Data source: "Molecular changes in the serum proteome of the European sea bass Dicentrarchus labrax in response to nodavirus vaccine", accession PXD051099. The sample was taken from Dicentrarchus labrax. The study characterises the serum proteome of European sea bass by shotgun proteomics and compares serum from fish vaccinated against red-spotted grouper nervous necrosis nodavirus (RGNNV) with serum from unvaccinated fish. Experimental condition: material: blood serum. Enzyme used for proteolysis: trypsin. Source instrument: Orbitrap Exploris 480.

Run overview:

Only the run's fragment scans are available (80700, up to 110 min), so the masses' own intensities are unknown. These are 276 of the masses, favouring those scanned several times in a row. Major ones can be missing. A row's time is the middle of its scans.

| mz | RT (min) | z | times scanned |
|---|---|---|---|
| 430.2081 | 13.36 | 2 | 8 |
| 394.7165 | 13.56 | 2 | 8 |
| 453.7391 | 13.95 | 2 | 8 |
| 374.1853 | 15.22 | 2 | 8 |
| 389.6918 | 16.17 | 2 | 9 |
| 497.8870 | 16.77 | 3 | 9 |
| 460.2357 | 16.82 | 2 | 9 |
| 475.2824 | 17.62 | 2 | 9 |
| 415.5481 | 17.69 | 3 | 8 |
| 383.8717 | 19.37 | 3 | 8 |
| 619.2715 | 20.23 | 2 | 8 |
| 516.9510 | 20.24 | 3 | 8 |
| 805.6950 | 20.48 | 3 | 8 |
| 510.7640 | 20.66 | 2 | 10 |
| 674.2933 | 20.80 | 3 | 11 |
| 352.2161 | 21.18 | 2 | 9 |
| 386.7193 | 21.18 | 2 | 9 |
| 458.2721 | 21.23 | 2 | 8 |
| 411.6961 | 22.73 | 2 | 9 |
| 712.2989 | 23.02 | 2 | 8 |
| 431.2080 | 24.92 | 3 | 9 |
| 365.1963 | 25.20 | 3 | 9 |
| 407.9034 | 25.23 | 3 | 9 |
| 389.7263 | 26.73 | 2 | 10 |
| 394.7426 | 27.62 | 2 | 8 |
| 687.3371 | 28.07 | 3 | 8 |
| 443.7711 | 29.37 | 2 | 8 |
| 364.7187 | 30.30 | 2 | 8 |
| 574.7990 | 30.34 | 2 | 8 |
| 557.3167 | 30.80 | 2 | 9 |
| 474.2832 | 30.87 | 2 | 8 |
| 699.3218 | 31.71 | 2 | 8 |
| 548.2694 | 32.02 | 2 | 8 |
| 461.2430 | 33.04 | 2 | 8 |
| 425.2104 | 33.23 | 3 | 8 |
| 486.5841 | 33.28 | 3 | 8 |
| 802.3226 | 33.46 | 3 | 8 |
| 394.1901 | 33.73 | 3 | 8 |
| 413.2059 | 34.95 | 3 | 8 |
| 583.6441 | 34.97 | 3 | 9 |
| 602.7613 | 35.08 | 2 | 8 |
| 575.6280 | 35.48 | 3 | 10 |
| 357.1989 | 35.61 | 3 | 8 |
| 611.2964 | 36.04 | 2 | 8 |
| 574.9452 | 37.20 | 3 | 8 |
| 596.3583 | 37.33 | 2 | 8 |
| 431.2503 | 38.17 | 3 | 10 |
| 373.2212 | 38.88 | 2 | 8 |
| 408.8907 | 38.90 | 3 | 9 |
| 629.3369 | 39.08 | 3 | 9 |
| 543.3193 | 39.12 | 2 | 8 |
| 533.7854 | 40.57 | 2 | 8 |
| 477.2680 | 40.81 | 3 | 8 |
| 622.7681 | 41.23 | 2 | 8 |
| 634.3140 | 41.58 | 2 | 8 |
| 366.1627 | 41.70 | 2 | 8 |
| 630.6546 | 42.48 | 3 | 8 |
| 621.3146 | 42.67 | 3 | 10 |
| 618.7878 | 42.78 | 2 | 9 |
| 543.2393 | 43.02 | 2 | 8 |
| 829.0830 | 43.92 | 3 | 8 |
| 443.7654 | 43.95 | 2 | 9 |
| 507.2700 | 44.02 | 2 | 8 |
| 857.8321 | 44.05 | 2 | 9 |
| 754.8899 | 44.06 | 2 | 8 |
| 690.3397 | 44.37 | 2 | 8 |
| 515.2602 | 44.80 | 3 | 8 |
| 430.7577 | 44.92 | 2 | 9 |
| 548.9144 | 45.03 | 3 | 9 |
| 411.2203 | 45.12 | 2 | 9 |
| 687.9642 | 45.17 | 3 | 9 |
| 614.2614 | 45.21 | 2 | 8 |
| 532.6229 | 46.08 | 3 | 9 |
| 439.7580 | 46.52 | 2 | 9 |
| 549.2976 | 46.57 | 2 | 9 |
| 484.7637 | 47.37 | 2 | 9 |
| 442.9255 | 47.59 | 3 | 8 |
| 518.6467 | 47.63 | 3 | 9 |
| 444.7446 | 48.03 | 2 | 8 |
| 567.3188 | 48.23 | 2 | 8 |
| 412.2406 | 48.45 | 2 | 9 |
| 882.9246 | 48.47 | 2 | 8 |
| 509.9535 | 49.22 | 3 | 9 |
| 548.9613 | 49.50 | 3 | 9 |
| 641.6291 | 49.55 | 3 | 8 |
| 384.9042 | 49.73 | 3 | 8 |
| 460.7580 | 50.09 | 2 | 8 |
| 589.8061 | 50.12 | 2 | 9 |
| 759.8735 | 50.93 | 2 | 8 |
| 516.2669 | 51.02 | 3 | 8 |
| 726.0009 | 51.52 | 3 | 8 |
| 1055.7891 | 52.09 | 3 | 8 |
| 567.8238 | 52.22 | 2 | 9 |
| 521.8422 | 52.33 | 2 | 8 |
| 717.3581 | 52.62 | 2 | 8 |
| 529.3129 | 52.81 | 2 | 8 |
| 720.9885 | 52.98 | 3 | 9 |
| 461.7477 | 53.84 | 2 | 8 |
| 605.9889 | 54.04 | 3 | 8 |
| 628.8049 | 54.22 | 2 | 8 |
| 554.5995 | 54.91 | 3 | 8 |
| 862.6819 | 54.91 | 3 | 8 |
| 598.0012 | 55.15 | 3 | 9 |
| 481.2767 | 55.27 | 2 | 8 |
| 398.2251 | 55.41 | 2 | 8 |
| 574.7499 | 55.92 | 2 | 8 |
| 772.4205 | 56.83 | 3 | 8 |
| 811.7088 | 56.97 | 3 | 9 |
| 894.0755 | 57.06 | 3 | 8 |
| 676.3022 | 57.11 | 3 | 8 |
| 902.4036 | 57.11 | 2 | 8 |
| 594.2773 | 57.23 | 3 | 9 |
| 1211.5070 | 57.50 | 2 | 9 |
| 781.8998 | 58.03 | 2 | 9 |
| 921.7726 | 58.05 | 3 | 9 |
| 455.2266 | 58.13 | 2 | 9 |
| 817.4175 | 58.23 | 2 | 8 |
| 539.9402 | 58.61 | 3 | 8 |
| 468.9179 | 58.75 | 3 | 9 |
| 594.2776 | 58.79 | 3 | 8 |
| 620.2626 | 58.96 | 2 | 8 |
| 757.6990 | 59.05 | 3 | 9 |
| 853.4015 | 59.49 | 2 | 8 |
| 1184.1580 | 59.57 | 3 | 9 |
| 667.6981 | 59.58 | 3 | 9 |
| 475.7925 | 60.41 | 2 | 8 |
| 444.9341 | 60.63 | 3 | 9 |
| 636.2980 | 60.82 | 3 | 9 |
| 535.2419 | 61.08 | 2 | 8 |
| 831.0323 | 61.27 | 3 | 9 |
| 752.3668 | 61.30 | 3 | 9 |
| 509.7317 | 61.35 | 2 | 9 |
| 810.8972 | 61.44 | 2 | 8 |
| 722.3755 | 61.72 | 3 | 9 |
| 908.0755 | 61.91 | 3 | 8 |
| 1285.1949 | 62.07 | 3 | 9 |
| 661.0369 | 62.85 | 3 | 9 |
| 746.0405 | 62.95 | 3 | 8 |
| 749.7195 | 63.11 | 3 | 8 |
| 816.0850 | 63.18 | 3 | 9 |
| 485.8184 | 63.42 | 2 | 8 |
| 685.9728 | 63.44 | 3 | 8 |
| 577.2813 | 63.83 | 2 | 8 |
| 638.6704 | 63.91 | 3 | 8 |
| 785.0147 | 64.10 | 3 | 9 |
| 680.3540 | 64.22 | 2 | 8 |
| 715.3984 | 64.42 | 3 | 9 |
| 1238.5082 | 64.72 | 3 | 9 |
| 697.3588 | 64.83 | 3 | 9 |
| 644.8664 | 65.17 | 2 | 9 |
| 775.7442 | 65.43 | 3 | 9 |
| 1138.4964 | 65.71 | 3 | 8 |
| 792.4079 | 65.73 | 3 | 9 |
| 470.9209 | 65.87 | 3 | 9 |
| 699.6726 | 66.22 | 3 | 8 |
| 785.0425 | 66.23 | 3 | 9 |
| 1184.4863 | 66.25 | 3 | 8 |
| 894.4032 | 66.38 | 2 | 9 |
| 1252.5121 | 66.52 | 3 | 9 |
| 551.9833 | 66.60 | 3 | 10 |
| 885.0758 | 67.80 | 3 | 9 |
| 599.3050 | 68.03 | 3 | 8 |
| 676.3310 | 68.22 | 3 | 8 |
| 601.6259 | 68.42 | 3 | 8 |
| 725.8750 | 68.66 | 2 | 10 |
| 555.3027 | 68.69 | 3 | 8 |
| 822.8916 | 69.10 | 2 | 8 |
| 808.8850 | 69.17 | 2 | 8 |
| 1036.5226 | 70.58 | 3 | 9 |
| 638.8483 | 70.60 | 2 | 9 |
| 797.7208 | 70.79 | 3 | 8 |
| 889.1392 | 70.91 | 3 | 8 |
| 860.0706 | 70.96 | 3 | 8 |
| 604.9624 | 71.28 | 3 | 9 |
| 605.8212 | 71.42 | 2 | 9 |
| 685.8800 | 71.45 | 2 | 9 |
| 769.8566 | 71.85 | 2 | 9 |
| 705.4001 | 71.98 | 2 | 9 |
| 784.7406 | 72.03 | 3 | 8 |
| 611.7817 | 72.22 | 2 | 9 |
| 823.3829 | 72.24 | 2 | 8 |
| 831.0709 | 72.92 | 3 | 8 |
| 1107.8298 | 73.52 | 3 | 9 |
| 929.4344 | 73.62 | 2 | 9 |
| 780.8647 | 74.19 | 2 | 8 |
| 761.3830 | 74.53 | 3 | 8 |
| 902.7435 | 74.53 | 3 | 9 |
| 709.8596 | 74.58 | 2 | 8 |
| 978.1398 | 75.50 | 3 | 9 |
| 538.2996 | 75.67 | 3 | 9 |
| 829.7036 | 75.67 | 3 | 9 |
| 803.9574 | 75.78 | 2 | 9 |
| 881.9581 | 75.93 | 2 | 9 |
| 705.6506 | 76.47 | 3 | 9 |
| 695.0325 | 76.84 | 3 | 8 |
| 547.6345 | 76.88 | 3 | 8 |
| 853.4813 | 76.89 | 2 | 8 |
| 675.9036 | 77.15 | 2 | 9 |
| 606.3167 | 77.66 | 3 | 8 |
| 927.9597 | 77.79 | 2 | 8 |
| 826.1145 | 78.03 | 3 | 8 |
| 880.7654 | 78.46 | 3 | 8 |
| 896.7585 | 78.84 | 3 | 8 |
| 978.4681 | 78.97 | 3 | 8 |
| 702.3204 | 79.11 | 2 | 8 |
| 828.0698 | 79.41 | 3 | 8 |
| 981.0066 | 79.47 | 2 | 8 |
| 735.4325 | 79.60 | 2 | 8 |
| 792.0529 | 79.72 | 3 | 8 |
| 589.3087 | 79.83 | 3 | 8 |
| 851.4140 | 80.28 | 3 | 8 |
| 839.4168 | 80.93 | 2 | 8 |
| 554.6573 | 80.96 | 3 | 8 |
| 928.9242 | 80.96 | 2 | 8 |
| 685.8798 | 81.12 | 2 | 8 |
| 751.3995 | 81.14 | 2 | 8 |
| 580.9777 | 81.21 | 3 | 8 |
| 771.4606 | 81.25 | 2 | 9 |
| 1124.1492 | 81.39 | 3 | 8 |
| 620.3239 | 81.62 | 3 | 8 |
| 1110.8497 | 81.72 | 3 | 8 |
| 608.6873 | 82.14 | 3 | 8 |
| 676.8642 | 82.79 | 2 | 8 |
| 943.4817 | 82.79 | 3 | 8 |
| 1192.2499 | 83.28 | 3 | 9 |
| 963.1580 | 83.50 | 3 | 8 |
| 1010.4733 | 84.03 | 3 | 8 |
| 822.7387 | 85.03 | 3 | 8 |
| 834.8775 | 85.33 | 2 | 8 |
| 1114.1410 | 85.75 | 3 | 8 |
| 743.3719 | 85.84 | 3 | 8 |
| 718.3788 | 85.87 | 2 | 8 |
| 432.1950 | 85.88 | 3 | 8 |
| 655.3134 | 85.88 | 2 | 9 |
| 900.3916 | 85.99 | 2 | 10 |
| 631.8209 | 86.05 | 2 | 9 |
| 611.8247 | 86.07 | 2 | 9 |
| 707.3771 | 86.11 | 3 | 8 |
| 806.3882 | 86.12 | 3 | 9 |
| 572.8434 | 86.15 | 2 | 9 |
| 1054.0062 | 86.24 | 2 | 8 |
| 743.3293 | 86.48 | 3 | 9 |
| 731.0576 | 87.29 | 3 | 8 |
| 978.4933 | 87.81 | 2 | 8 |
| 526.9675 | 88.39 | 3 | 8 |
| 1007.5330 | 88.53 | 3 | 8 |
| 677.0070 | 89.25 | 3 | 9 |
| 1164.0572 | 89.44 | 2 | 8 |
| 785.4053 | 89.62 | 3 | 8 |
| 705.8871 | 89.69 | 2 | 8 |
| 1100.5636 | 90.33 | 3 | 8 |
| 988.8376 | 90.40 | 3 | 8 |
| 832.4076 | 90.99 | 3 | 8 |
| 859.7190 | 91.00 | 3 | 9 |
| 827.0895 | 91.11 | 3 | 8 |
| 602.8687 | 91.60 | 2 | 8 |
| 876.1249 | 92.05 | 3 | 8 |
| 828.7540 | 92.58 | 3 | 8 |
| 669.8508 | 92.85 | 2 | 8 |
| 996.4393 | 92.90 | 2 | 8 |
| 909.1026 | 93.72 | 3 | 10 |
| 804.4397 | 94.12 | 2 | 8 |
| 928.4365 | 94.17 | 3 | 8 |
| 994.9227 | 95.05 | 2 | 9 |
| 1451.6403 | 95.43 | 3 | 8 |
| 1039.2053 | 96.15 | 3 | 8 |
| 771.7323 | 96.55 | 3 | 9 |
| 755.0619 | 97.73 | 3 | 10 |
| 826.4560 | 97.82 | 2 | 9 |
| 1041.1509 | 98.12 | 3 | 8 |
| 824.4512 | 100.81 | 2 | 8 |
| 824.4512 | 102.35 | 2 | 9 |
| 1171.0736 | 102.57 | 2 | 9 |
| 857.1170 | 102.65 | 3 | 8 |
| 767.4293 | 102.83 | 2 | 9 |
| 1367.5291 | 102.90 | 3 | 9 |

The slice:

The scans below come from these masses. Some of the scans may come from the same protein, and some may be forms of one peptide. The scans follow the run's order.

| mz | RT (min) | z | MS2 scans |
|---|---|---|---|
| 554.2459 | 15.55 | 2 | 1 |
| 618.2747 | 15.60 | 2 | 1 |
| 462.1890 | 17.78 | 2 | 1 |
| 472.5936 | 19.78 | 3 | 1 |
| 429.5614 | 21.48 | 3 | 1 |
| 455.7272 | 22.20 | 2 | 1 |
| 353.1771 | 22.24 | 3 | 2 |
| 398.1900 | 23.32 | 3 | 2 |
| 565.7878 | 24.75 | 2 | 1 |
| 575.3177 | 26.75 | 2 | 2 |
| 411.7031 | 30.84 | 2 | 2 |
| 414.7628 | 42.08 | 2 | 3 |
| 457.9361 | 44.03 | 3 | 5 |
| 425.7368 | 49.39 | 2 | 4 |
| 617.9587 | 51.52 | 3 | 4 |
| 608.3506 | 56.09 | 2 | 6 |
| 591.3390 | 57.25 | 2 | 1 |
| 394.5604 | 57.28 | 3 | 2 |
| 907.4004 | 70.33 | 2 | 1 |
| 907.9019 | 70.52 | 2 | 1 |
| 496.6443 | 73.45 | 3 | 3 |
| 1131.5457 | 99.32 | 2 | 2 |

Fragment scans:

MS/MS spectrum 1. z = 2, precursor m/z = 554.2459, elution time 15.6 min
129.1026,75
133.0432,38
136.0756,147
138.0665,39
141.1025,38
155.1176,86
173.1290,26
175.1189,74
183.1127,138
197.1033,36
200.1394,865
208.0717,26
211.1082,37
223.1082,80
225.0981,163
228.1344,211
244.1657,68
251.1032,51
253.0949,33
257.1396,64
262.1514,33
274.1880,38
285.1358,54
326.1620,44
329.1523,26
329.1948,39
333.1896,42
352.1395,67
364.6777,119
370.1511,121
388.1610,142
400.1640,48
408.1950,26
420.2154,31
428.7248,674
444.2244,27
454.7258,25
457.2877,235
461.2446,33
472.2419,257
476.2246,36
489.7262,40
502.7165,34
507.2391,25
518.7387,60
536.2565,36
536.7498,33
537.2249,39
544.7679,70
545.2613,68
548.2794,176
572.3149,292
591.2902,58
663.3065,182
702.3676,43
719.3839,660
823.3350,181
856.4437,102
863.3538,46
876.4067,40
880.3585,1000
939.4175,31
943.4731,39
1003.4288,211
Match: NLGC[Carbamidomethyl]DSQASR
How sure: secure
Protein: Complement C4B (Chido/Rodgers blood group) (LOC127366977, A0A8C4ES51)
Matched peaks: 133.0432 -> immonium C(cam), 175.1189 -> y1, 200.1394 -> a2, 211.1082 -> b2-NH3, 228.1344 -> b2, 262.1514 -> y2, 333.1896 -> y3, 444.2244 -> y4-NH3, 461.2446 -> y4, 548.2794 -> y5, 663.3065 -> y6, 823.3350 -> y7, 880.3585 -> y8

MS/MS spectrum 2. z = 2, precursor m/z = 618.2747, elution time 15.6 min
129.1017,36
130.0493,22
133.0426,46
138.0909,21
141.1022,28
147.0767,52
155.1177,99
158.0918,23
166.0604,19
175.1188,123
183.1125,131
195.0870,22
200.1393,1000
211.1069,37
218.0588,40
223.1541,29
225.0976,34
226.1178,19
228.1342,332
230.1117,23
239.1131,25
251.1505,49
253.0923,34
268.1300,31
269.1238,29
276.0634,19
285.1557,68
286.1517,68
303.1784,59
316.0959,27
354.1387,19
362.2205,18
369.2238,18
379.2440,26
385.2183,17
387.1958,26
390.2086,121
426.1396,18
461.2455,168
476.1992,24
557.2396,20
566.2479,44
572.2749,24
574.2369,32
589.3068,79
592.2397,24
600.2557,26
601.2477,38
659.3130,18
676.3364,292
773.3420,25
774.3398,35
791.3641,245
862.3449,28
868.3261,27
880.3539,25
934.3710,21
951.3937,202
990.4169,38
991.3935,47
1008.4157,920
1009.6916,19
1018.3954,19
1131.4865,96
Relative to scan 1, the neutral mass is about 128.06 Da heavier. Shared peaks include scan 1's b2. Moved by the same mass: scan 1's y1 to 303.1784 (y2 here), y2 to 390.2086 (y3 here), y3 to 461.2455 (y4 here), y4 to 589.3068 (y5 here), y5 to 676.3364 (y6 here).
Match: NLGC[Carbamidomethyl]DSQASRQ
How sure: secure
Protein: Complement C4B (Chido/Rodgers blood group) (LOC127366977, A0A8C4ES51)
Matched peaks: 130.0493 -> y1-NH3, 133.0426 -> immonium C(cam), 147.0767 -> y1, 200.1393 -> a2, 211.1069 -> b2-NH3, 218.0588 -> int GC[Carbamidomethyl], 228.1342 -> b2, 268.1300 -> b3-NH3, 276.0634 -> int C[Carbamidomethyl]D, 285.1557 -> b3, 286.1517 -> y2-NH3, 303.1784 -> y2, 390.2086 -> y3, 461.2455 -> y4, 476.1992 -> y8²⁺, 572.2749 -> y5-NH3, 589.3068 -> y5, 659.3130 -> y6-NH3, 676.3364 -> y6, 774.3398 -> y7-NH3, 791.3641 -> y7, 934.3710 -> y8-NH3, 951.3937 -> y8, 991.3935 -> y9-NH3, 1008.4157 -> y9

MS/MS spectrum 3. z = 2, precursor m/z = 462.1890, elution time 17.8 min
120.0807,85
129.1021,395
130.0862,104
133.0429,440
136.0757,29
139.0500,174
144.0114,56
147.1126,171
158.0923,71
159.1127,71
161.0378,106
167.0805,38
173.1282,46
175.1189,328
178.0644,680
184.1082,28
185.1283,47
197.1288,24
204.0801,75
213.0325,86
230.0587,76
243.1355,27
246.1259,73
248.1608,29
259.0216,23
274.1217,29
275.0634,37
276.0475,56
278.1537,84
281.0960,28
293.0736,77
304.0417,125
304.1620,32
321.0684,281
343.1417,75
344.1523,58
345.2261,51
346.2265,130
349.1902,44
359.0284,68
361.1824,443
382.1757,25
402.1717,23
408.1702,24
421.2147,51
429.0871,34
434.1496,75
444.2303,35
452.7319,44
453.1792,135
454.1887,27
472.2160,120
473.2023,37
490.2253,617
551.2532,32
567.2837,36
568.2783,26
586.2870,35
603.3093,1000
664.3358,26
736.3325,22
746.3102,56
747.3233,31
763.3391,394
Match: C[Carbamidomethyl]C[Carbamidomethyl]LEGER
How sure: secure
Protein: Complement C4B (Chido/Rodgers blood group) (LOC127366977, A0A8C4ES51)
Matched peaks: 133.0429 -> a1, 158.0923 -> y1-NH3, 175.1189 -> y1, 243.1355 -> int LE, 246.1259 -> int C[Carbamidomethyl]L-CO, 274.1217 -> int C[Carbamidomethyl]L, 293.0736 -> a2, 304.1620 -> y2, 321.0684 -> b2, 344.1523 -> y3-NH3, 361.1824 -> y3, 382.1757 -> y6²⁺, 434.1496 -> b3, 453.1792 -> parent-H2O²⁺, 472.2160 -> y4-H2O, 473.2023 -> y4-NH3, 490.2253 -> y4, 586.2870 -> y5-NH3, 603.3093 -> y5, 746.3102 -> y6-NH3, 763.3391 -> y6

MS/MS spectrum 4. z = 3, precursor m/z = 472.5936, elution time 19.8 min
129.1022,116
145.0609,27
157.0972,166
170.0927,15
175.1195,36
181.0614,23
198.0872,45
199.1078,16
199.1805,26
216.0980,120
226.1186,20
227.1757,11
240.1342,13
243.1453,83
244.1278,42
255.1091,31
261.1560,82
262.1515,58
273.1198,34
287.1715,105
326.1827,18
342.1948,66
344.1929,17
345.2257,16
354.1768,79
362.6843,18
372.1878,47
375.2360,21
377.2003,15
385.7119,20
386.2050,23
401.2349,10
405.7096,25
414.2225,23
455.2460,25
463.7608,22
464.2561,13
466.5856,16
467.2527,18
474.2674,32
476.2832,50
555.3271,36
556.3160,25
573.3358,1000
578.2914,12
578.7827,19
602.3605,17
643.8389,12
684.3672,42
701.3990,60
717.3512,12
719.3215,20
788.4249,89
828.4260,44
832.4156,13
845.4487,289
Match: KIQEDAQKELGR via the M+1 peak
How sure: favoured
Protein: Complement C4B (Chido/Rodgers blood group) (LOC127366977, A0A8C4ES51), if the peptide is right
Matched peaks: 175.1195 -> y1, 345.2257 -> y3, 401.2349 -> y7²⁺, 466.5856 -> parent-NH3³⁺, 474.2674 -> y4, 578.2914 -> y10-H2O²⁺, 578.7827 -> y10-NH3²⁺, 602.3605 -> y5, 643.8389 -> y11²⁺

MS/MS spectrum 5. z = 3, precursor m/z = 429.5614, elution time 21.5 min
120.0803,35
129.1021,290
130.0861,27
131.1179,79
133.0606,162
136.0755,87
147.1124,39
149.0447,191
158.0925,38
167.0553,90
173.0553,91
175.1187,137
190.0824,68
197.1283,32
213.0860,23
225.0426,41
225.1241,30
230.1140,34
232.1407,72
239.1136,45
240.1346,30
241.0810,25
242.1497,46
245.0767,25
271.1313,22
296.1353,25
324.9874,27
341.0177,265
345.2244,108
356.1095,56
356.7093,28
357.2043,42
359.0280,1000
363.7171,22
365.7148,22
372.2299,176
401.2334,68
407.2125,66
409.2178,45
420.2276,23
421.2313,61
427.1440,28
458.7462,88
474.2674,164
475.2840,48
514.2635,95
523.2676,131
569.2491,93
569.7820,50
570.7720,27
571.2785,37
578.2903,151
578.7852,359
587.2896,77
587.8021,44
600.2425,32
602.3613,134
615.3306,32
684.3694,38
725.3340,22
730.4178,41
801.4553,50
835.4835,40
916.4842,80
Match: IQEDAQKELGR
How sure: secure
Protein: Complement C4B (Chido/Rodgers blood group) (LOC127366977, A0A8C4ES51)
Matched peaks: 158.0925 -> y1-NH3, 175.1187 -> y1, 225.1241 -> b2-NH3, 232.1407 -> y2, 242.1497 -> b2, 345.2244 -> y3, 356.7093 -> y6-H2O²⁺, 357.2043 -> y6-NH3²⁺, 365.7148 -> y6²⁺, 401.2334 -> y7²⁺, 407.2125 -> b7²⁺, 458.7462 -> y8²⁺, 474.2674 -> y4, 514.2635 -> y9-H2O²⁺, 523.2676 -> y9²⁺, 578.2903 -> y10-H2O²⁺, 578.7852 -> y10-NH3²⁺, 602.3613 -> y5, 730.4178 -> y6, 801.4553 -> y7, 916.4842 -> y8

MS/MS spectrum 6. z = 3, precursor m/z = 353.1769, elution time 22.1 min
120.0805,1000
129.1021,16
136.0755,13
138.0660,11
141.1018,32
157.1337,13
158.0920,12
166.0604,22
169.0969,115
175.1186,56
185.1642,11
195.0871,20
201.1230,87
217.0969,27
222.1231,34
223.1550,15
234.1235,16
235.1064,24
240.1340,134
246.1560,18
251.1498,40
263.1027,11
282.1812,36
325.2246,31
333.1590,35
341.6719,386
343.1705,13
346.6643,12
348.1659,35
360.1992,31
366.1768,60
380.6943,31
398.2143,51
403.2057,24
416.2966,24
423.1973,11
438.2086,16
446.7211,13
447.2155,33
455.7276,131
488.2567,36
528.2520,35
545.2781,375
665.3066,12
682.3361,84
Match: FDLHGQNAR
How sure: secure
Protein: Complement C4B (Chido/Rodgers blood group) (LOC127366977, A0A8C4ES51)
Matched peaks: 120.0805 -> immonium F, 158.0920 -> y1-NH3, 175.1186 -> y1, 195.0871 -> int HG, 223.1550 -> int LH-CO, 235.1064 -> a2, 246.1560 -> y2, 251.1498 -> int LH, 263.1027 -> b2, 333.1590 -> y6-NH3²⁺, 341.6719 -> y6²⁺, 343.1705 -> y3-NH3, 360.1992 -> y3, 366.1768 -> int DLH, 398.2143 -> y7²⁺, 423.1973 -> int DLHG, 446.7211 -> y8-H2O²⁺, 447.2155 -> y8-NH3²⁺, 455.7276 -> y8²⁺, 488.2567 -> y4, 528.2520 -> y5-NH3, 545.2781 -> y5, 665.3066 -> y6-NH3, 682.3361 -> y6

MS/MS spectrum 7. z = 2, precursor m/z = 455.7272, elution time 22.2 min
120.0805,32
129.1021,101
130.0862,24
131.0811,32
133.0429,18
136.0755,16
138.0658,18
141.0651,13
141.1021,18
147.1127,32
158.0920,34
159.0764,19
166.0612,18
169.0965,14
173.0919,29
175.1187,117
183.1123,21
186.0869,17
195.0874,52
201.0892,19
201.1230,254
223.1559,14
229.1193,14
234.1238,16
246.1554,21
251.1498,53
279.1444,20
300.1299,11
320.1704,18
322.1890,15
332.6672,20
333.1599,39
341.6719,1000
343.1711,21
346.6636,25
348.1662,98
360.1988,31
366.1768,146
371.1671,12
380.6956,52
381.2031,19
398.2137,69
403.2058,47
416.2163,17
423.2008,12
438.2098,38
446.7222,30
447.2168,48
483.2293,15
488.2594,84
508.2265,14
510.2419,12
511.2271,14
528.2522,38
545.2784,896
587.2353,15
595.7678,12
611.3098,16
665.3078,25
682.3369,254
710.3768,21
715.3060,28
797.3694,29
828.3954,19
Against scan 6, this peptide measures about 147.07 Da lighter. Recurring here: scan 6's y1, y2, y3, y4, y5, y6, y6²⁺ and y7²⁺.
Match: DLHGQNAR
How sure: secure
Protein: Complement C4B (Chido/Rodgers blood group) (LOC127366977, A0A8C4ES51)
Matched peaks: 158.0920 -> y1-NH3, 175.1187 -> y1, 186.0869 -> int GQ, 195.0874 -> int HG, 201.1230 -> a2, 223.1559 -> int LH-CO, 229.1193 -> b2, 246.1554 -> y2, 251.1498 -> int LH, 300.1299 -> int GQN, 341.6719 -> y6²⁺, 343.1711 -> y3-NH3, 348.1662 -> b3-H2O, 360.1988 -> y3, 366.1768 -> b3, 371.1671 -> int GQNA, 398.2137 -> y7²⁺, 423.2008 -> b4, 446.7222 -> parent-H2O²⁺, 447.2168 -> parent-NH3²⁺, 488.2594 -> y4, 528.2522 -> y5-NH3, 545.2784 -> y5, 682.3369 -> y6

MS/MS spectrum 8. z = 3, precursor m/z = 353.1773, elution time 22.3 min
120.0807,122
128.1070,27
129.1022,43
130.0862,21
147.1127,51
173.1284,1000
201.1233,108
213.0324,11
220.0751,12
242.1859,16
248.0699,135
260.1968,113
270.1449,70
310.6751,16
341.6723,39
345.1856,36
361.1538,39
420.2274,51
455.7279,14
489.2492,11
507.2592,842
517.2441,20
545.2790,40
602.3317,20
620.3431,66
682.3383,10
Same precursor as scan 6 and at about the same time. Shared peaks include scan 6's y5, y6, y6²⁺ and y8²⁺.
Match: FDLHGQNAR
How sure: probable
Protein: Complement C4B (Chido/Rodgers blood group) (LOC127366977, A0A8C4ES51)
Matched peaks: 120.0807 -> immonium F, 341.6723 -> y6²⁺, 455.7279 -> y8²⁺, 545.2790 -> y5, 682.3383 -> y6

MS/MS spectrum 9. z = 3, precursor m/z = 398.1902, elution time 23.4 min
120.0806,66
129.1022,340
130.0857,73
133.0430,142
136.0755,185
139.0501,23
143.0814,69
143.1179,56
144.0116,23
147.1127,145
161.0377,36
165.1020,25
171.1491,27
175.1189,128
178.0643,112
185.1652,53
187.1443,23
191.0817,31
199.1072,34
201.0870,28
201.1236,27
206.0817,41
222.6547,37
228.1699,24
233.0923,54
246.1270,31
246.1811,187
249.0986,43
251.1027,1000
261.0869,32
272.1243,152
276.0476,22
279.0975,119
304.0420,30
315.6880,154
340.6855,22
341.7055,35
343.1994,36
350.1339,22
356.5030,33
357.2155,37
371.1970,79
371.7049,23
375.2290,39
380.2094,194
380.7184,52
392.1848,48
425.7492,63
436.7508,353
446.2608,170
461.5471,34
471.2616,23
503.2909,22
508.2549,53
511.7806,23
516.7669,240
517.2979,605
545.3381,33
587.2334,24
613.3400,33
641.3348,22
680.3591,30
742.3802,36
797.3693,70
Match: C[Carbamidomethyl]C[Carbamidomethyl]LEGERLR
How sure: secure
Protein: Complement C4B (Chido/Rodgers blood group) (LOC127366977, A0A8C4ES51)
Matched peaks: 133.0430 -> a1, 175.1189 -> y1, 222.6547 -> y3²⁺, 315.6880 -> y5²⁺, 380.2094 -> y6²⁺, 392.1848 -> parent-H2O³⁺, 436.7508 -> y7²⁺, 508.2549 -> y8-NH3²⁺, 516.7669 -> y8²⁺, 613.3400 -> y5-NH3, 742.3802 -> y6-NH3

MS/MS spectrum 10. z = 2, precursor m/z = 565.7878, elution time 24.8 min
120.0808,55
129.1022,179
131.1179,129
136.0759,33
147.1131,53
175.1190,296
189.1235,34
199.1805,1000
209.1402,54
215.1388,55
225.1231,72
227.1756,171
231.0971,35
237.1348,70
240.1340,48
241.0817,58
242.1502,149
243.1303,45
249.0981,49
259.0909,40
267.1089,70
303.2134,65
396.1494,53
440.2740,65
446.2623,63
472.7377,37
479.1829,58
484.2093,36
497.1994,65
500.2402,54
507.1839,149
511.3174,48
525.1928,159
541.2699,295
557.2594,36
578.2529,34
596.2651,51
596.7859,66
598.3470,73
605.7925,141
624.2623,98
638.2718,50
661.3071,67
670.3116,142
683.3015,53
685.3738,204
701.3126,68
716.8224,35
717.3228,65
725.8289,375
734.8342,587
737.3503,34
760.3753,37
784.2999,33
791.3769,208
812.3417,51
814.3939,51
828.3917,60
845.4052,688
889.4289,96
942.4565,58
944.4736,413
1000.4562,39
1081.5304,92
Relative to scan 5, the neutral mass is about 156.10 Da lighter. Shared peaks include scan 5's b2. Moved by the same mass: that scan's y3 to 189.1235 (y2 here), y5 to 446.2623 (y4 here).
Match: IQEDAQKELG
How sure: favoured
Protein: Complement C4B (Chido/Rodgers blood group) (LOC127366977, A0A8C4ES51), if the peptide is right
Matched peaks: 189.1235 -> y2, 225.1231 -> b2-NH3, 242.1502 -> b2, 446.2623 -> y4, 500.2402 -> y9-H2O²⁺, 557.2594 -> b5, 889.4289 -> y8, 942.4565 -> b8, 1000.4562 -> y9-NH3

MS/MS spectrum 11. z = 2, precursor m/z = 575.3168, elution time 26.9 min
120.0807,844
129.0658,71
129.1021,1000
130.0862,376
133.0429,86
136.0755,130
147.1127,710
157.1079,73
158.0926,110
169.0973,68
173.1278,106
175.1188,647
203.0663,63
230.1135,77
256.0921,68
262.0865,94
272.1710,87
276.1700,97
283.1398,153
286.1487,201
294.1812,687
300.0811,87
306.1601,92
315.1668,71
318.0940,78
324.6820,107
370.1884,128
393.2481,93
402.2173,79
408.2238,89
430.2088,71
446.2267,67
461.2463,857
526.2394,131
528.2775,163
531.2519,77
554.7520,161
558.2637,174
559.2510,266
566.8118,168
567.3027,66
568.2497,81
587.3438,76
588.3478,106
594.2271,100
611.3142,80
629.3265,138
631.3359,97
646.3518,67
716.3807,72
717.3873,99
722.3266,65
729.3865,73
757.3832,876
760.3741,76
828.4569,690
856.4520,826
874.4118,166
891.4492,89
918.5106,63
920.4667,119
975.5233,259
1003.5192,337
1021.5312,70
Match: RIEETQVFK
How sure: secure
Protein: Complement C4B (Chido/Rodgers blood group) (LOC127366977, A0A8C4ES51)
Matched peaks: 120.0807 -> immonium F, 129.1021 -> y1-H2O, 130.0862 -> y1-NH3, 147.1127 -> y1, 230.1135 -> int TQ, 276.1700 -> y2-H2O, 294.1812 -> y2, 306.1601 -> b5-H2O²⁺, 315.1668 -> b5²⁺, 370.1884 -> b6-H2O²⁺, 393.2481 -> y3, 528.2775 -> b4, 611.3142 -> b5-H2O, 629.3265 -> b5, 729.3865 -> a6, 757.3832 -> b6, 828.4569 -> a7, 856.4520 -> b7, 975.5233 -> y8-H2O, 1003.5192 -> b8

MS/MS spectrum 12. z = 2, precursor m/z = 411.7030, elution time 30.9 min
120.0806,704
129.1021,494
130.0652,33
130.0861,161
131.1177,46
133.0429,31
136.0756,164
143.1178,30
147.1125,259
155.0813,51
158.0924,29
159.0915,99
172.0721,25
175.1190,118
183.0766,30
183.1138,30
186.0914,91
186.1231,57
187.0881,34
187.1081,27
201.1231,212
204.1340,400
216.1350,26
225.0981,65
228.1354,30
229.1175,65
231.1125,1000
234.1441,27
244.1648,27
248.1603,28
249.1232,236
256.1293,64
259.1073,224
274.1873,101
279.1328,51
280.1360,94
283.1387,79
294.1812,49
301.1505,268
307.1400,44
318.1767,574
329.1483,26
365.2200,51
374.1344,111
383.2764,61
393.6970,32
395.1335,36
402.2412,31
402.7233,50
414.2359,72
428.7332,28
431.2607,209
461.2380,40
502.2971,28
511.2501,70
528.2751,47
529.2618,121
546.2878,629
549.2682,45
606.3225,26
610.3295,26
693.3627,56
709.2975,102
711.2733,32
Match: EFDINGK
How sure: secure
Protein: Complement C4B (Chido/Rodgers blood group) (LOC127366977, A0A8C4ES51)
Matched peaks: 120.0806 -> immonium F, 129.1021 -> y1-H2O, 130.0861 -> y1-NH3, 147.1125 -> y1, 172.0721 -> int NG, 186.1231 -> y2-H2O, 187.1081 -> y2-NH3, 201.1231 -> int DI-CO, 204.1340 -> y2, 216.1350 -> y4²⁺, 228.1354 -> int IN, 229.1175 -> int DI, 249.1232 -> a2, 259.1073 -> b2-H2O, 301.1505 -> y3-NH3, 318.1767 -> y3, 374.1344 -> b3-H2O, 414.2359 -> y4-NH3, 431.2607 -> y4, 528.2751 -> y5-H2O, 529.2618 -> y5-NH3, 546.2878 -> y5, 693.3627 -> y6

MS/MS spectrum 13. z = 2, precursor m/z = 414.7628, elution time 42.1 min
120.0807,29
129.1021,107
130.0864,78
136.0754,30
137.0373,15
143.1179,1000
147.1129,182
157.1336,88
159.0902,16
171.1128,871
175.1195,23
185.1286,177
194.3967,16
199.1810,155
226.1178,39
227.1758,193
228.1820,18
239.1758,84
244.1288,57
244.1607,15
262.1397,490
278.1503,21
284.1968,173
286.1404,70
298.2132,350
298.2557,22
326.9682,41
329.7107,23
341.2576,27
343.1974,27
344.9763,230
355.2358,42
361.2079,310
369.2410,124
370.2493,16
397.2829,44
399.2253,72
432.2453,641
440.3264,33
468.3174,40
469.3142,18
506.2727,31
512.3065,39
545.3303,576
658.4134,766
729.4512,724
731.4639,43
Match: VALLAVDK
How sure: secure
Protein: Complement C4B (Chido/Rodgers blood group) (LOC127366977, A0A8C4ES51)
Matched peaks: 129.1021 -> y1-H2O, 130.0864 -> y1-NH3, 143.1179 -> a2, 147.1129 -> y1, 157.1336 -> int AL-CO, 171.1128 -> b2, 185.1286 -> int AL, 199.1810 -> int LL-CO, 227.1758 -> int LL, 228.1820 -> int LL+i, 244.1288 -> y2-H2O, 262.1397 -> y2, 284.1968 -> b3, 286.1404 -> int AVD, 298.2132 -> int ALL, 329.7107 -> y6²⁺, 343.1974 -> y3-H2O, 361.2079 -> y3, 397.2829 -> b4, 399.2253 -> int LAVD, 432.2453 -> y4, 440.3264 -> a5, 468.3174 -> b5, 545.3303 -> y5, 658.4134 -> y6, 729.4512 -> y7

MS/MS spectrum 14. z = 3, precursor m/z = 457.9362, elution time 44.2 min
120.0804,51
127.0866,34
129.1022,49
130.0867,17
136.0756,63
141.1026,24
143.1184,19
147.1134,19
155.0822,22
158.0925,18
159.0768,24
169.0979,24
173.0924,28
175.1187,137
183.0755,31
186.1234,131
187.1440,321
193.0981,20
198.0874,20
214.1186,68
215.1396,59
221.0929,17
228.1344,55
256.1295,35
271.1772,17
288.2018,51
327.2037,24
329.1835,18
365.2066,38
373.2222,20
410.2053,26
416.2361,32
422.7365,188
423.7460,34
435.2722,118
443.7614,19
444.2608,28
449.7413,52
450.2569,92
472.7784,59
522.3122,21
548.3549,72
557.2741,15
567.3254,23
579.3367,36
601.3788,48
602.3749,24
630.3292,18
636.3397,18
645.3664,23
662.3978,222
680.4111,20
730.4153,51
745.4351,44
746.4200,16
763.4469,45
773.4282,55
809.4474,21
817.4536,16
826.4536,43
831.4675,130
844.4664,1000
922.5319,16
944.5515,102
Match: TLNVLTEGLQKR
How sure: secure
Protein: Complement C4B (Chido/Rodgers blood group) (LOC127366977, A0A8C4ES51)
Matched peaks: 158.0925 -> y1-NH3, 175.1187 -> y1, 187.1440 -> a2, 215.1396 -> b2, 327.2037 -> int LNV, 329.1835 -> b3, 416.2361 -> y7²⁺, 472.7784 -> y8²⁺, 522.3122 -> y9²⁺, 579.3367 -> y10²⁺, 601.3788 -> y5, 730.4153 -> y6, 831.4675 -> y7, 944.5515 -> y8

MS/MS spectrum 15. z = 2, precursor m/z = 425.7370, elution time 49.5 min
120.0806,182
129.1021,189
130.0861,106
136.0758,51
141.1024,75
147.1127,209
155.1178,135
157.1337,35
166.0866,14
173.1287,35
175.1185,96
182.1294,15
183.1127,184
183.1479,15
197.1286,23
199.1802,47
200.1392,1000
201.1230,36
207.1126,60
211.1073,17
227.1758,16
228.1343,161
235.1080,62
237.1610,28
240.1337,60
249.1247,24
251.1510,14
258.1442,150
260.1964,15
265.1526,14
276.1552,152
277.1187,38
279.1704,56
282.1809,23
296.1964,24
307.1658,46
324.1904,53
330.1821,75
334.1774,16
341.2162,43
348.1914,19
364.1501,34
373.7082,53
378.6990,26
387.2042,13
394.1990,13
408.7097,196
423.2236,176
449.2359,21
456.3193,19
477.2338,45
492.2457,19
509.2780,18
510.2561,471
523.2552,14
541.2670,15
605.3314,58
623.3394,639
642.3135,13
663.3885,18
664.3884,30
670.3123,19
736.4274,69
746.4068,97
Match: NLLSFEK
How sure: probable
Protein: Complement C4B (Chido/Rodgers blood group) (LOC127366977, A0A8C4ES51)
Matched peaks: 120.0806 -> immonium F, 129.1021 -> y1-H2O, 130.0861 -> y1-NH3, 147.1127 -> y1, 173.1287 -> int LS-CO, 183.1127 -> int LS-H2O, 199.1802 -> int LL-CO, 200.1392 -> a2, 201.1230 -> int LS, 207.1126 -> int SF-CO, 211.1073 -> b2-NH3, 227.1758 -> int LL, 228.1343 -> b2, 235.1080 -> int SF, 249.1247 -> int FE-CO, 258.1442 -> y2-H2O, 276.1552 -> y2, 277.1187 -> int FE, 324.1904 -> b3-NH3, 330.1821 -> int LSF-H2O, 341.2162 -> b3, 348.1914 -> int LSF, 364.1501 -> int SFE, 423.2236 -> y3, 477.2338 -> int LSFE, 492.2457 -> y4-H2O, 510.2561 -> y4, 605.3314 -> y5-H2O, 623.3394 -> y5, 736.4274 -> y6

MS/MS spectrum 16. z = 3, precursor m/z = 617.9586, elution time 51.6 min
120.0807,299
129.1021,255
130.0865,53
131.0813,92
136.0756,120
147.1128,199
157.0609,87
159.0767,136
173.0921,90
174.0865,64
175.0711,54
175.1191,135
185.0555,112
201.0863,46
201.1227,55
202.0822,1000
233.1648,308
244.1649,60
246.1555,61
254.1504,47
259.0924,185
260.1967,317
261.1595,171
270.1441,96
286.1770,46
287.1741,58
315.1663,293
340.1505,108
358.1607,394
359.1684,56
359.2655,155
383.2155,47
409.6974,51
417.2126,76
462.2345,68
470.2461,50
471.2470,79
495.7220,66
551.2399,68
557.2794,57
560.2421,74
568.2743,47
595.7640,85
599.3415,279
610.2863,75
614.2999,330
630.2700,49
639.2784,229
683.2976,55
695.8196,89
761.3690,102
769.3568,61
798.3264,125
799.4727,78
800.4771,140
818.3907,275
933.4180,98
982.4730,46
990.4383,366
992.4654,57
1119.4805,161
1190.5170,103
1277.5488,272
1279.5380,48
Match: SNIFISAEGDGFGSSHAR
How sure: secure
Protein: Complement C4B (Chido/Rodgers blood group) (LOC127366977, A0A8C4ES51)
Matched peaks: 120.0807 -> immonium F, 131.0813 -> int SA-CO, 157.0609 -> int SS-H2O, 159.0767 -> int SA, 173.0921 -> int AE-CO, 174.0865 -> a2, 175.0711 -> int SS, 175.1191 -> y1, 185.0555 -> b2-NH3, 201.0863 -> int AE, 201.1227 -> int IS, 202.0822 -> b2, 233.1648 -> int IF-CO, 246.1555 -> y2, 261.1595 -> int IF, 287.1741 -> a3, 315.1663 -> b3, 383.2155 -> y3, 409.6974 -> y8²⁺, 462.2345 -> b4, 470.2461 -> y4, 495.7220 -> y10²⁺, 551.2399 -> y11-H2O²⁺, 557.2794 -> y5, 560.2421 -> y11²⁺, 595.7640 -> y12²⁺, 614.2999 -> y6, 630.2700 -> y13-H2O²⁺, 639.2784 -> y13²⁺, 695.8196 -> y14²⁺, 761.3690 -> y7, 769.3568 -> y15²⁺, 818.3907 -> y8, 933.4180 -> y9, 990.4383 -> y10, 1119.4805 -> y11, 1190.5170 -> y12, 1277.5488 -> y13

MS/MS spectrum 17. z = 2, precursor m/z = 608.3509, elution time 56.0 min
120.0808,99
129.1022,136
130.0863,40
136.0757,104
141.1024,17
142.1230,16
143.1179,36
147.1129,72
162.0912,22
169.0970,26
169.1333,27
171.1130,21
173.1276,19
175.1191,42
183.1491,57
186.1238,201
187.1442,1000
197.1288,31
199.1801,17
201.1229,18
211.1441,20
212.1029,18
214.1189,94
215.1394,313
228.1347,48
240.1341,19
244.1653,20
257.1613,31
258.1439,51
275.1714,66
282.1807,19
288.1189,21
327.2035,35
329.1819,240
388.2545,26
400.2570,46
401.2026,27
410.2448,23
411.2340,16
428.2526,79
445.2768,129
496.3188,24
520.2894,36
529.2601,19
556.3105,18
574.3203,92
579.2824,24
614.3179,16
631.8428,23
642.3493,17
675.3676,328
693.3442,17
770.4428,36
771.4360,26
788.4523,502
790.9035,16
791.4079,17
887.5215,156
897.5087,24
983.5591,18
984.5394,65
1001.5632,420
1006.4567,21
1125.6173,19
Relative to scan 14, this peptide measures about 156.10 Da lighter. The peaks in common include that scan's b2 and b3. Shifted by that mass: scan 14's y5 to 445.2768 (y4 here), y6 to 574.3203 (y5 here), y7 to 675.3676 (y6 here), y8 to 788.4523 (y7 here).
Match: TLNVLTEGLQK
How sure: secure
Protein: Complement C4B (Chido/Rodgers blood group) (LOC127366977, A0A8C4ES51)
Matched peaks: 129.1022 -> y1-H2O, 130.0863 -> y1-NH3, 143.1179 -> int GL-CO, 147.1129 -> y1, 171.1130 -> int GL, 186.1238 -> int NV-CO, 187.1442 -> a2, 197.1288 -> b2-H2O, 214.1189 -> int NV, 215.1394 -> b2, 228.1347 -> int LN, 257.1613 -> y2-H2O, 258.1439 -> y2-NH3, 275.1714 -> y2, 288.1189 -> int TEG, 327.2035 -> int LNV, 329.1819 -> b3, 388.2545 -> y3, 400.2570 -> a4, 401.2026 -> int LTEG, 410.2448 -> b4-H2O, 428.2526 -> b4, 445.2768 -> y4, 556.3105 -> y5-H2O, 574.3203 -> y5, 675.3676 -> y6, 770.4428 -> y7-H2O, 788.4523 -> y7, 887.5215 -> y8, 983.5591 -> y9-H2O, 984.5394 -> y9-NH3, 1001.5632 -> y9

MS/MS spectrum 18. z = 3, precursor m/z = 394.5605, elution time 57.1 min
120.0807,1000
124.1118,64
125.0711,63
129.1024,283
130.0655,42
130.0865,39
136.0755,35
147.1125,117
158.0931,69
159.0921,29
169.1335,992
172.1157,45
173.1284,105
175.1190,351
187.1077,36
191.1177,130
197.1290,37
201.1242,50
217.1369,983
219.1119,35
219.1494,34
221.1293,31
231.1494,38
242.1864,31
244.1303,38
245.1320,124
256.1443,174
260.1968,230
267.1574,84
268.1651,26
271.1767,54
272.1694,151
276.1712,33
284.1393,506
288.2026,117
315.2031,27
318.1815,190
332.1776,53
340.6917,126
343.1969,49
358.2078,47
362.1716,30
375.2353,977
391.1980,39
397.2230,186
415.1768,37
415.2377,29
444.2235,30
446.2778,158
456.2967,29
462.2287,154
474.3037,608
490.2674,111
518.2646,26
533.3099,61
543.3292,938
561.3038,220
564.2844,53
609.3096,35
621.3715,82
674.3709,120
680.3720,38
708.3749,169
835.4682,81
Match: AFKDVFVSLR
How sure: secure
Protein: Complement C4B (Chido/Rodgers blood group) (LOC127366977, A0A8C4ES51)
Matched peaks: 120.0807 -> immonium F, 158.0931 -> y1-NH3, 175.1190 -> y1, 191.1177 -> a2, 219.1119 -> b2, 271.1767 -> y2-NH3, 288.2026 -> y2, 343.1969 -> int KDV, 358.2078 -> y3-NH3, 362.1716 -> int DVF, 375.2353 -> y3, 391.1980 -> int FKD, 444.2235 -> b4-H2O, 456.2967 -> y4-H2O, 474.3037 -> y4, 490.2674 -> int FKDV, 533.3099 -> a5, 561.3038 -> b5, 621.3715 -> y5, 680.3720 -> a6, 708.3749 -> b6, 835.4682 -> y7

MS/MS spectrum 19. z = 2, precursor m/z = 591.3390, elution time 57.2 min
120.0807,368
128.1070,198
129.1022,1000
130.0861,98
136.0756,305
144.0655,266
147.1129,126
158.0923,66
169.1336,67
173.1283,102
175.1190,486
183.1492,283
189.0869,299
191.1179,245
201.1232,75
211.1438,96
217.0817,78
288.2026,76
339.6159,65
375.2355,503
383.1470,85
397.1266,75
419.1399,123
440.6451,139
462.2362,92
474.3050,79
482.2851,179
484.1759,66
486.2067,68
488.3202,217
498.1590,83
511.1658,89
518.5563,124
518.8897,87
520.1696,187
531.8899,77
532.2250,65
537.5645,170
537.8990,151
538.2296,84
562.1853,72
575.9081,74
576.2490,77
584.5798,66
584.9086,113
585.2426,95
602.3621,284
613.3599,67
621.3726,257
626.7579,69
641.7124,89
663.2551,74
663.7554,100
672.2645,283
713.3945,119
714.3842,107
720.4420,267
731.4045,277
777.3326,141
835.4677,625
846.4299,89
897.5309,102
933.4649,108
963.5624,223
Same neutral mass as scan 18, in a different charge state and at about the same time. Recurring here: scan 18's y1, y2, y3, y4, y5 and y7.
Match: AFKDVFVSLR
How sure: secure
Protein: Complement C4B (Chido/Rodgers blood group) (LOC127366977, A0A8C4ES51)
Matched peaks: 120.0807 -> immonium F, 158.0923 -> y1-NH3, 175.1190 -> y1, 191.1179 -> a2, 288.2026 -> y2, 375.2355 -> y3, 462.2362 -> b4, 474.3050 -> y4, 482.2851 -> y8²⁺, 621.3726 -> y5, 720.4420 -> y6, 835.4677 -> y7, 963.5624 -> y8

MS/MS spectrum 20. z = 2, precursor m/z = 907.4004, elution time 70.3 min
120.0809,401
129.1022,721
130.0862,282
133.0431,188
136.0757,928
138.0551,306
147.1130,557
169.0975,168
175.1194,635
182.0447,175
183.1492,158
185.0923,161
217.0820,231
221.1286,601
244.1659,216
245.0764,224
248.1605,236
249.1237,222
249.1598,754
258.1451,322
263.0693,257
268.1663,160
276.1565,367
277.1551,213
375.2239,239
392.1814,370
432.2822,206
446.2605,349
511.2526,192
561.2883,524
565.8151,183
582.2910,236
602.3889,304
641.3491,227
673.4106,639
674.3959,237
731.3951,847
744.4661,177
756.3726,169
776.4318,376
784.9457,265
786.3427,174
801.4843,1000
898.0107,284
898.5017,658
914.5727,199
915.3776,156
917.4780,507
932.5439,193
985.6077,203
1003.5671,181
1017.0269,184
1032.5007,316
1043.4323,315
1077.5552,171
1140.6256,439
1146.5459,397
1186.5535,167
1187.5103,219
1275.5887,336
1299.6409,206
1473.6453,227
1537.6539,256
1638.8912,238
Match: LYDM[Oxidation]ENDWGIDAVEK
How sure: secure
Protein: Complement C4B (Chido/Rodgers blood group) (LOC127366977, A0A8C4ES51)
Matched peaks: 129.1022 -> y1-H2O, 130.0862 -> y1-NH3, 136.0757 -> immonium Y, 147.1130 -> y1, 249.1598 -> a2, 258.1451 -> y2-H2O, 276.1565 -> y2, 277.1551 -> b2, 375.2239 -> y3, 392.1814 -> b3, 446.2605 -> y4, 561.2883 -> y5, 731.3951 -> y7, 917.4780 -> y8, 1032.5007 -> y9, 1146.5459 -> y10, 1275.5887 -> y11, 1473.6453 -> y13-CH4SO, 1537.6539 -> y13

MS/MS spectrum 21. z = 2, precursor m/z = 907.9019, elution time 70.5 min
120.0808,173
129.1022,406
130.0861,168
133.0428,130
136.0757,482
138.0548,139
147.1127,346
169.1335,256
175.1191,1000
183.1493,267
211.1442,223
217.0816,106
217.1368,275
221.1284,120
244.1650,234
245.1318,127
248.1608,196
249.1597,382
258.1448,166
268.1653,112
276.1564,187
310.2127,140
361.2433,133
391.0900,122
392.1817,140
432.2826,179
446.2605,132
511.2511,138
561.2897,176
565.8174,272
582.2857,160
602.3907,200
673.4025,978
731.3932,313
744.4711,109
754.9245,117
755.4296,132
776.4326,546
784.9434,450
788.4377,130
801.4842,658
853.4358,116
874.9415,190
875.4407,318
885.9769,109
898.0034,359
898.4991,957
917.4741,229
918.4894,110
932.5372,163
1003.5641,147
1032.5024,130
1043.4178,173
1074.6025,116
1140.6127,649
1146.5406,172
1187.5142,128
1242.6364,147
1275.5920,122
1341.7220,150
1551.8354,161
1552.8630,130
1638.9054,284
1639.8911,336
Match: LYDM[Oxidation]ENDWGIDAVEK via the M+1 peak
How sure: secure
Protein: Complement C4B (Chido/Rodgers blood group) (LOC127366977, A0A8C4ES51)
Matched peaks: 129.1022 -> y1-H2O, 130.0861 -> y1-NH3, 136.0757 -> immonium Y, 147.1127 -> y1, 249.1597 -> a2, 258.1448 -> y2-H2O, 276.1564 -> y2, 392.1817 -> b3, 446.2605 -> y4, 561.2897 -> y5, 731.3932 -> y7, 917.4741 -> y8, 1032.5024 -> y9, 1146.5406 -> y10, 1275.5920 -> y11

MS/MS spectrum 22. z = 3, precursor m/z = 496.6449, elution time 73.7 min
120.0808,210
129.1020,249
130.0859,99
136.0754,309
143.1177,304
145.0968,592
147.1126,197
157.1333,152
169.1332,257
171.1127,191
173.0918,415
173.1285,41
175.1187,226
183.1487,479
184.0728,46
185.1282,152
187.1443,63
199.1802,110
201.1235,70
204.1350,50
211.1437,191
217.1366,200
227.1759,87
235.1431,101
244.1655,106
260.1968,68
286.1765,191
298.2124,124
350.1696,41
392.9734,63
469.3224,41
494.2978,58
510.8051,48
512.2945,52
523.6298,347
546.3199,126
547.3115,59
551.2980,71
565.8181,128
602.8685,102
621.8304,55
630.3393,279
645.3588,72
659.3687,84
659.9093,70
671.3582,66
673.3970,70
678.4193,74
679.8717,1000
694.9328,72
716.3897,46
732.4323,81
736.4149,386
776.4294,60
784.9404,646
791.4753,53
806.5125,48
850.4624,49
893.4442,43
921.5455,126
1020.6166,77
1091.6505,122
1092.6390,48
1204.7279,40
Compared with scan 13, the neutral mass is about 659.40 Da heavier. Recurring here: scan 13's b2 and y1. Moved by the same mass: that scan's y2 to 921.5455 (y8 here), y3 to 1020.6166 (y9 here), y4 to 1091.6505 (y10 here), y5 to 1204.7279 (y11 here).
Match: VALLAVDKAIYALK
How sure: secure
Protein: Complement C4B (Chido/Rodgers blood group) (LOC127366977, A0A8C4ES51)
Matched peaks: 129.1020 -> y1-H2O, 130.0859 -> y1-NH3, 136.0754 -> immonium Y, 143.1177 -> a2, 147.1126 -> y1, 171.1127 -> b2, 260.1968 -> y2, 298.2124 -> int ALL, 494.2978 -> y4, 510.8051 -> y9²⁺, 602.8685 -> y11²⁺, 678.4193 -> y6, 694.9328 -> y13²⁺, 806.5125 -> y7, 921.5455 -> y8, 1020.6166 -> y9, 1091.6505 -> y10, 1204.7279 -> y11

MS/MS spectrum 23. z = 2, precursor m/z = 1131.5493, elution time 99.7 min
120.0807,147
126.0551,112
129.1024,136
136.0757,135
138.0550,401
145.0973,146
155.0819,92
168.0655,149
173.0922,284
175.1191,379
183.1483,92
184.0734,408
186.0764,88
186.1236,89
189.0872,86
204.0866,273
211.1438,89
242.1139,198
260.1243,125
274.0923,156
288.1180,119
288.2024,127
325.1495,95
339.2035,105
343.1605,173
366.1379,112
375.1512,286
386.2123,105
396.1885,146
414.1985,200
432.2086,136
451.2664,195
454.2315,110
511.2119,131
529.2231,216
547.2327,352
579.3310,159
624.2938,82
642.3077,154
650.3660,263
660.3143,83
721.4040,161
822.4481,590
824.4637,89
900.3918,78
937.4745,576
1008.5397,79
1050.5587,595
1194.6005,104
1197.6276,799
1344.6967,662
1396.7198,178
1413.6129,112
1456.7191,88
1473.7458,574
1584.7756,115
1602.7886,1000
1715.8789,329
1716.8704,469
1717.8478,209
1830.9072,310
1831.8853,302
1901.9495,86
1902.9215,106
Match: TASTADIEEFFLDTAAQYIR
How sure: secure
Protein: Complement C4B (Chido/Rodgers blood group) (LOC127366977, A0A8C4ES51)
Matched peaks: 120.0807 -> immonium F, 136.0757 -> immonium Y, 145.0973 -> a2, 155.0819 -> b2-H2O, 173.0922 -> b2, 175.1191 -> y1, 189.0872 -> int ST, 242.1139 -> b3-H2O, 260.1243 -> b3, 288.1180 -> int TAD, 288.2024 -> y2, 343.1605 -> b4-H2O, 375.1512 -> int STAD, 414.1985 -> b5-H2O, 432.2086 -> b5, 451.2664 -> y3, 529.2231 -> b6-H2O, 547.2327 -> b6, 579.3310 -> y4, 642.3077 -> b7-H2O, 650.3660 -> y5, 660.3143 -> b7, 721.4040 -> y6, 822.4481 -> y7, 900.3918 -> b9-H2O, 937.4745 -> y8, 1050.5587 -> y9, 1197.6276 -> y10, 1344.6967 -> y11, 1456.7191 -> y12-NH3, 1473.7458 -> y12, 1584.7756 -> y13-H2O, 1602.7886 -> y13, 1715.8789 -> y14, 1716.8704 -> y14+i, 1830.9072 -> y15, 1901.9495 -> y16

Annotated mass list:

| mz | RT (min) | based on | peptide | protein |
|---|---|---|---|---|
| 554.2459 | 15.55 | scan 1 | NLGC[Carbamidomethyl]DSQASR | Complement C4B (Chido/Rodgers blood group) (A0A8C4ES51) |
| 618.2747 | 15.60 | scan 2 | NLGC[Carbamidomethyl]DSQASRQ | Complement C4B (Chido/Rodgers blood group) (A0A8C4ES51) |
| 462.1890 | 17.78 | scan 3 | C[Carbamidomethyl]C[Carbamidomethyl]LEGER | Complement C4B (Chido/Rodgers blood group) (A0A8C4ES51) |
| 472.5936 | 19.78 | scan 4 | KIQEDAQKELGR via the M+1 peak (uncertain) | Complement C4B (Chido/Rodgers blood group) (A0A8C4ES51), if the peptide is right |
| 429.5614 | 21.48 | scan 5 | IQEDAQKELGR | Complement C4B (Chido/Rodgers blood group) (A0A8C4ES51) |
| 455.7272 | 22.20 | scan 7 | DLHGQNAR | Complement C4B (Chido/Rodgers blood group) (A0A8C4ES51) |
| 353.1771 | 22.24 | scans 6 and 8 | FDLHGQNAR | Complement C4B (Chido/Rodgers blood group) (A0A8C4ES51) |
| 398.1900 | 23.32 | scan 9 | C[Carbamidomethyl]C[Carbamidomethyl]LEGERLR | Complement C4B (Chido/Rodgers blood group) (A0A8C4ES51) |
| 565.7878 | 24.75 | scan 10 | IQEDAQKELG (uncertain) | Complement C4B (Chido/Rodgers blood group) (A0A8C4ES51), if the peptide is right |
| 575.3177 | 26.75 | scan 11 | RIEETQVFK | Complement C4B (Chido/Rodgers blood group) (A0A8C4ES51) |
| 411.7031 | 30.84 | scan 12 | EFDINGK | Complement C4B (Chido/Rodgers blood group) (A0A8C4ES51) |
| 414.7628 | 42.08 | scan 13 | VALLAVDK | Complement C4B (Chido/Rodgers blood group) (A0A8C4ES51) |
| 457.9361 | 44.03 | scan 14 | TLNVLTEGLQKR | Complement C4B (Chido/Rodgers blood group) (A0A8C4ES51) |
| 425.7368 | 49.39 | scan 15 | NLLSFEK | Complement C4B (Chido/Rodgers blood group) (A0A8C4ES51) |
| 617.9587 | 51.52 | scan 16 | SNIFISAEGDGFGSSHAR | Complement C4B (Chido/Rodgers blood group) (A0A8C4ES51) |
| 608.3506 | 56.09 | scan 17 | TLNVLTEGLQK | Complement C4B (Chido/Rodgers blood group) (A0A8C4ES51) |
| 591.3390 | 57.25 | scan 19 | AFKDVFVSLR | Complement C4B (Chido/Rodgers blood group) (A0A8C4ES51) |
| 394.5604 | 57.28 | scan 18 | AFKDVFVSLR | Complement C4B (Chido/Rodgers blood group) (A0A8C4ES51) |
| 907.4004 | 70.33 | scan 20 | LYDM[Oxidation]ENDWGIDAVEK | Complement C4B (Chido/Rodgers blood group) (A0A8C4ES51) |
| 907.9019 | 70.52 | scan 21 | LYDM[Oxidation]ENDWGIDAVEK via the M+1 peak | Complement C4B (Chido/Rodgers blood group) (A0A8C4ES51) |
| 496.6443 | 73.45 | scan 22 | VALLAVDKAIYALK | Complement C4B (Chido/Rodgers blood group) (A0A8C4ES51) |
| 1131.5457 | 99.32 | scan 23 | TASTADIEEFFLDTAAQYIR | Complement C4B (Chido/Rodgers blood group) (A0A8C4ES51) |

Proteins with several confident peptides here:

- Scans 1, 2, 3, 5, 6, 7, 8, 9, 11, 12, 13, 14, 15, 16, 17, 18, 19, 20, 21, 22 and 23: 18 peptides of Complement C4B (Chido/Rodgers blood group) (LOC127366977, A0A8C4ES51). These scans cover residues 572-594, 645-655, 717-725, 729-759, 770-776, 813-822, 901-935 and 960-984 of its 1708 residues. Scans 4 and 10 may belong here too.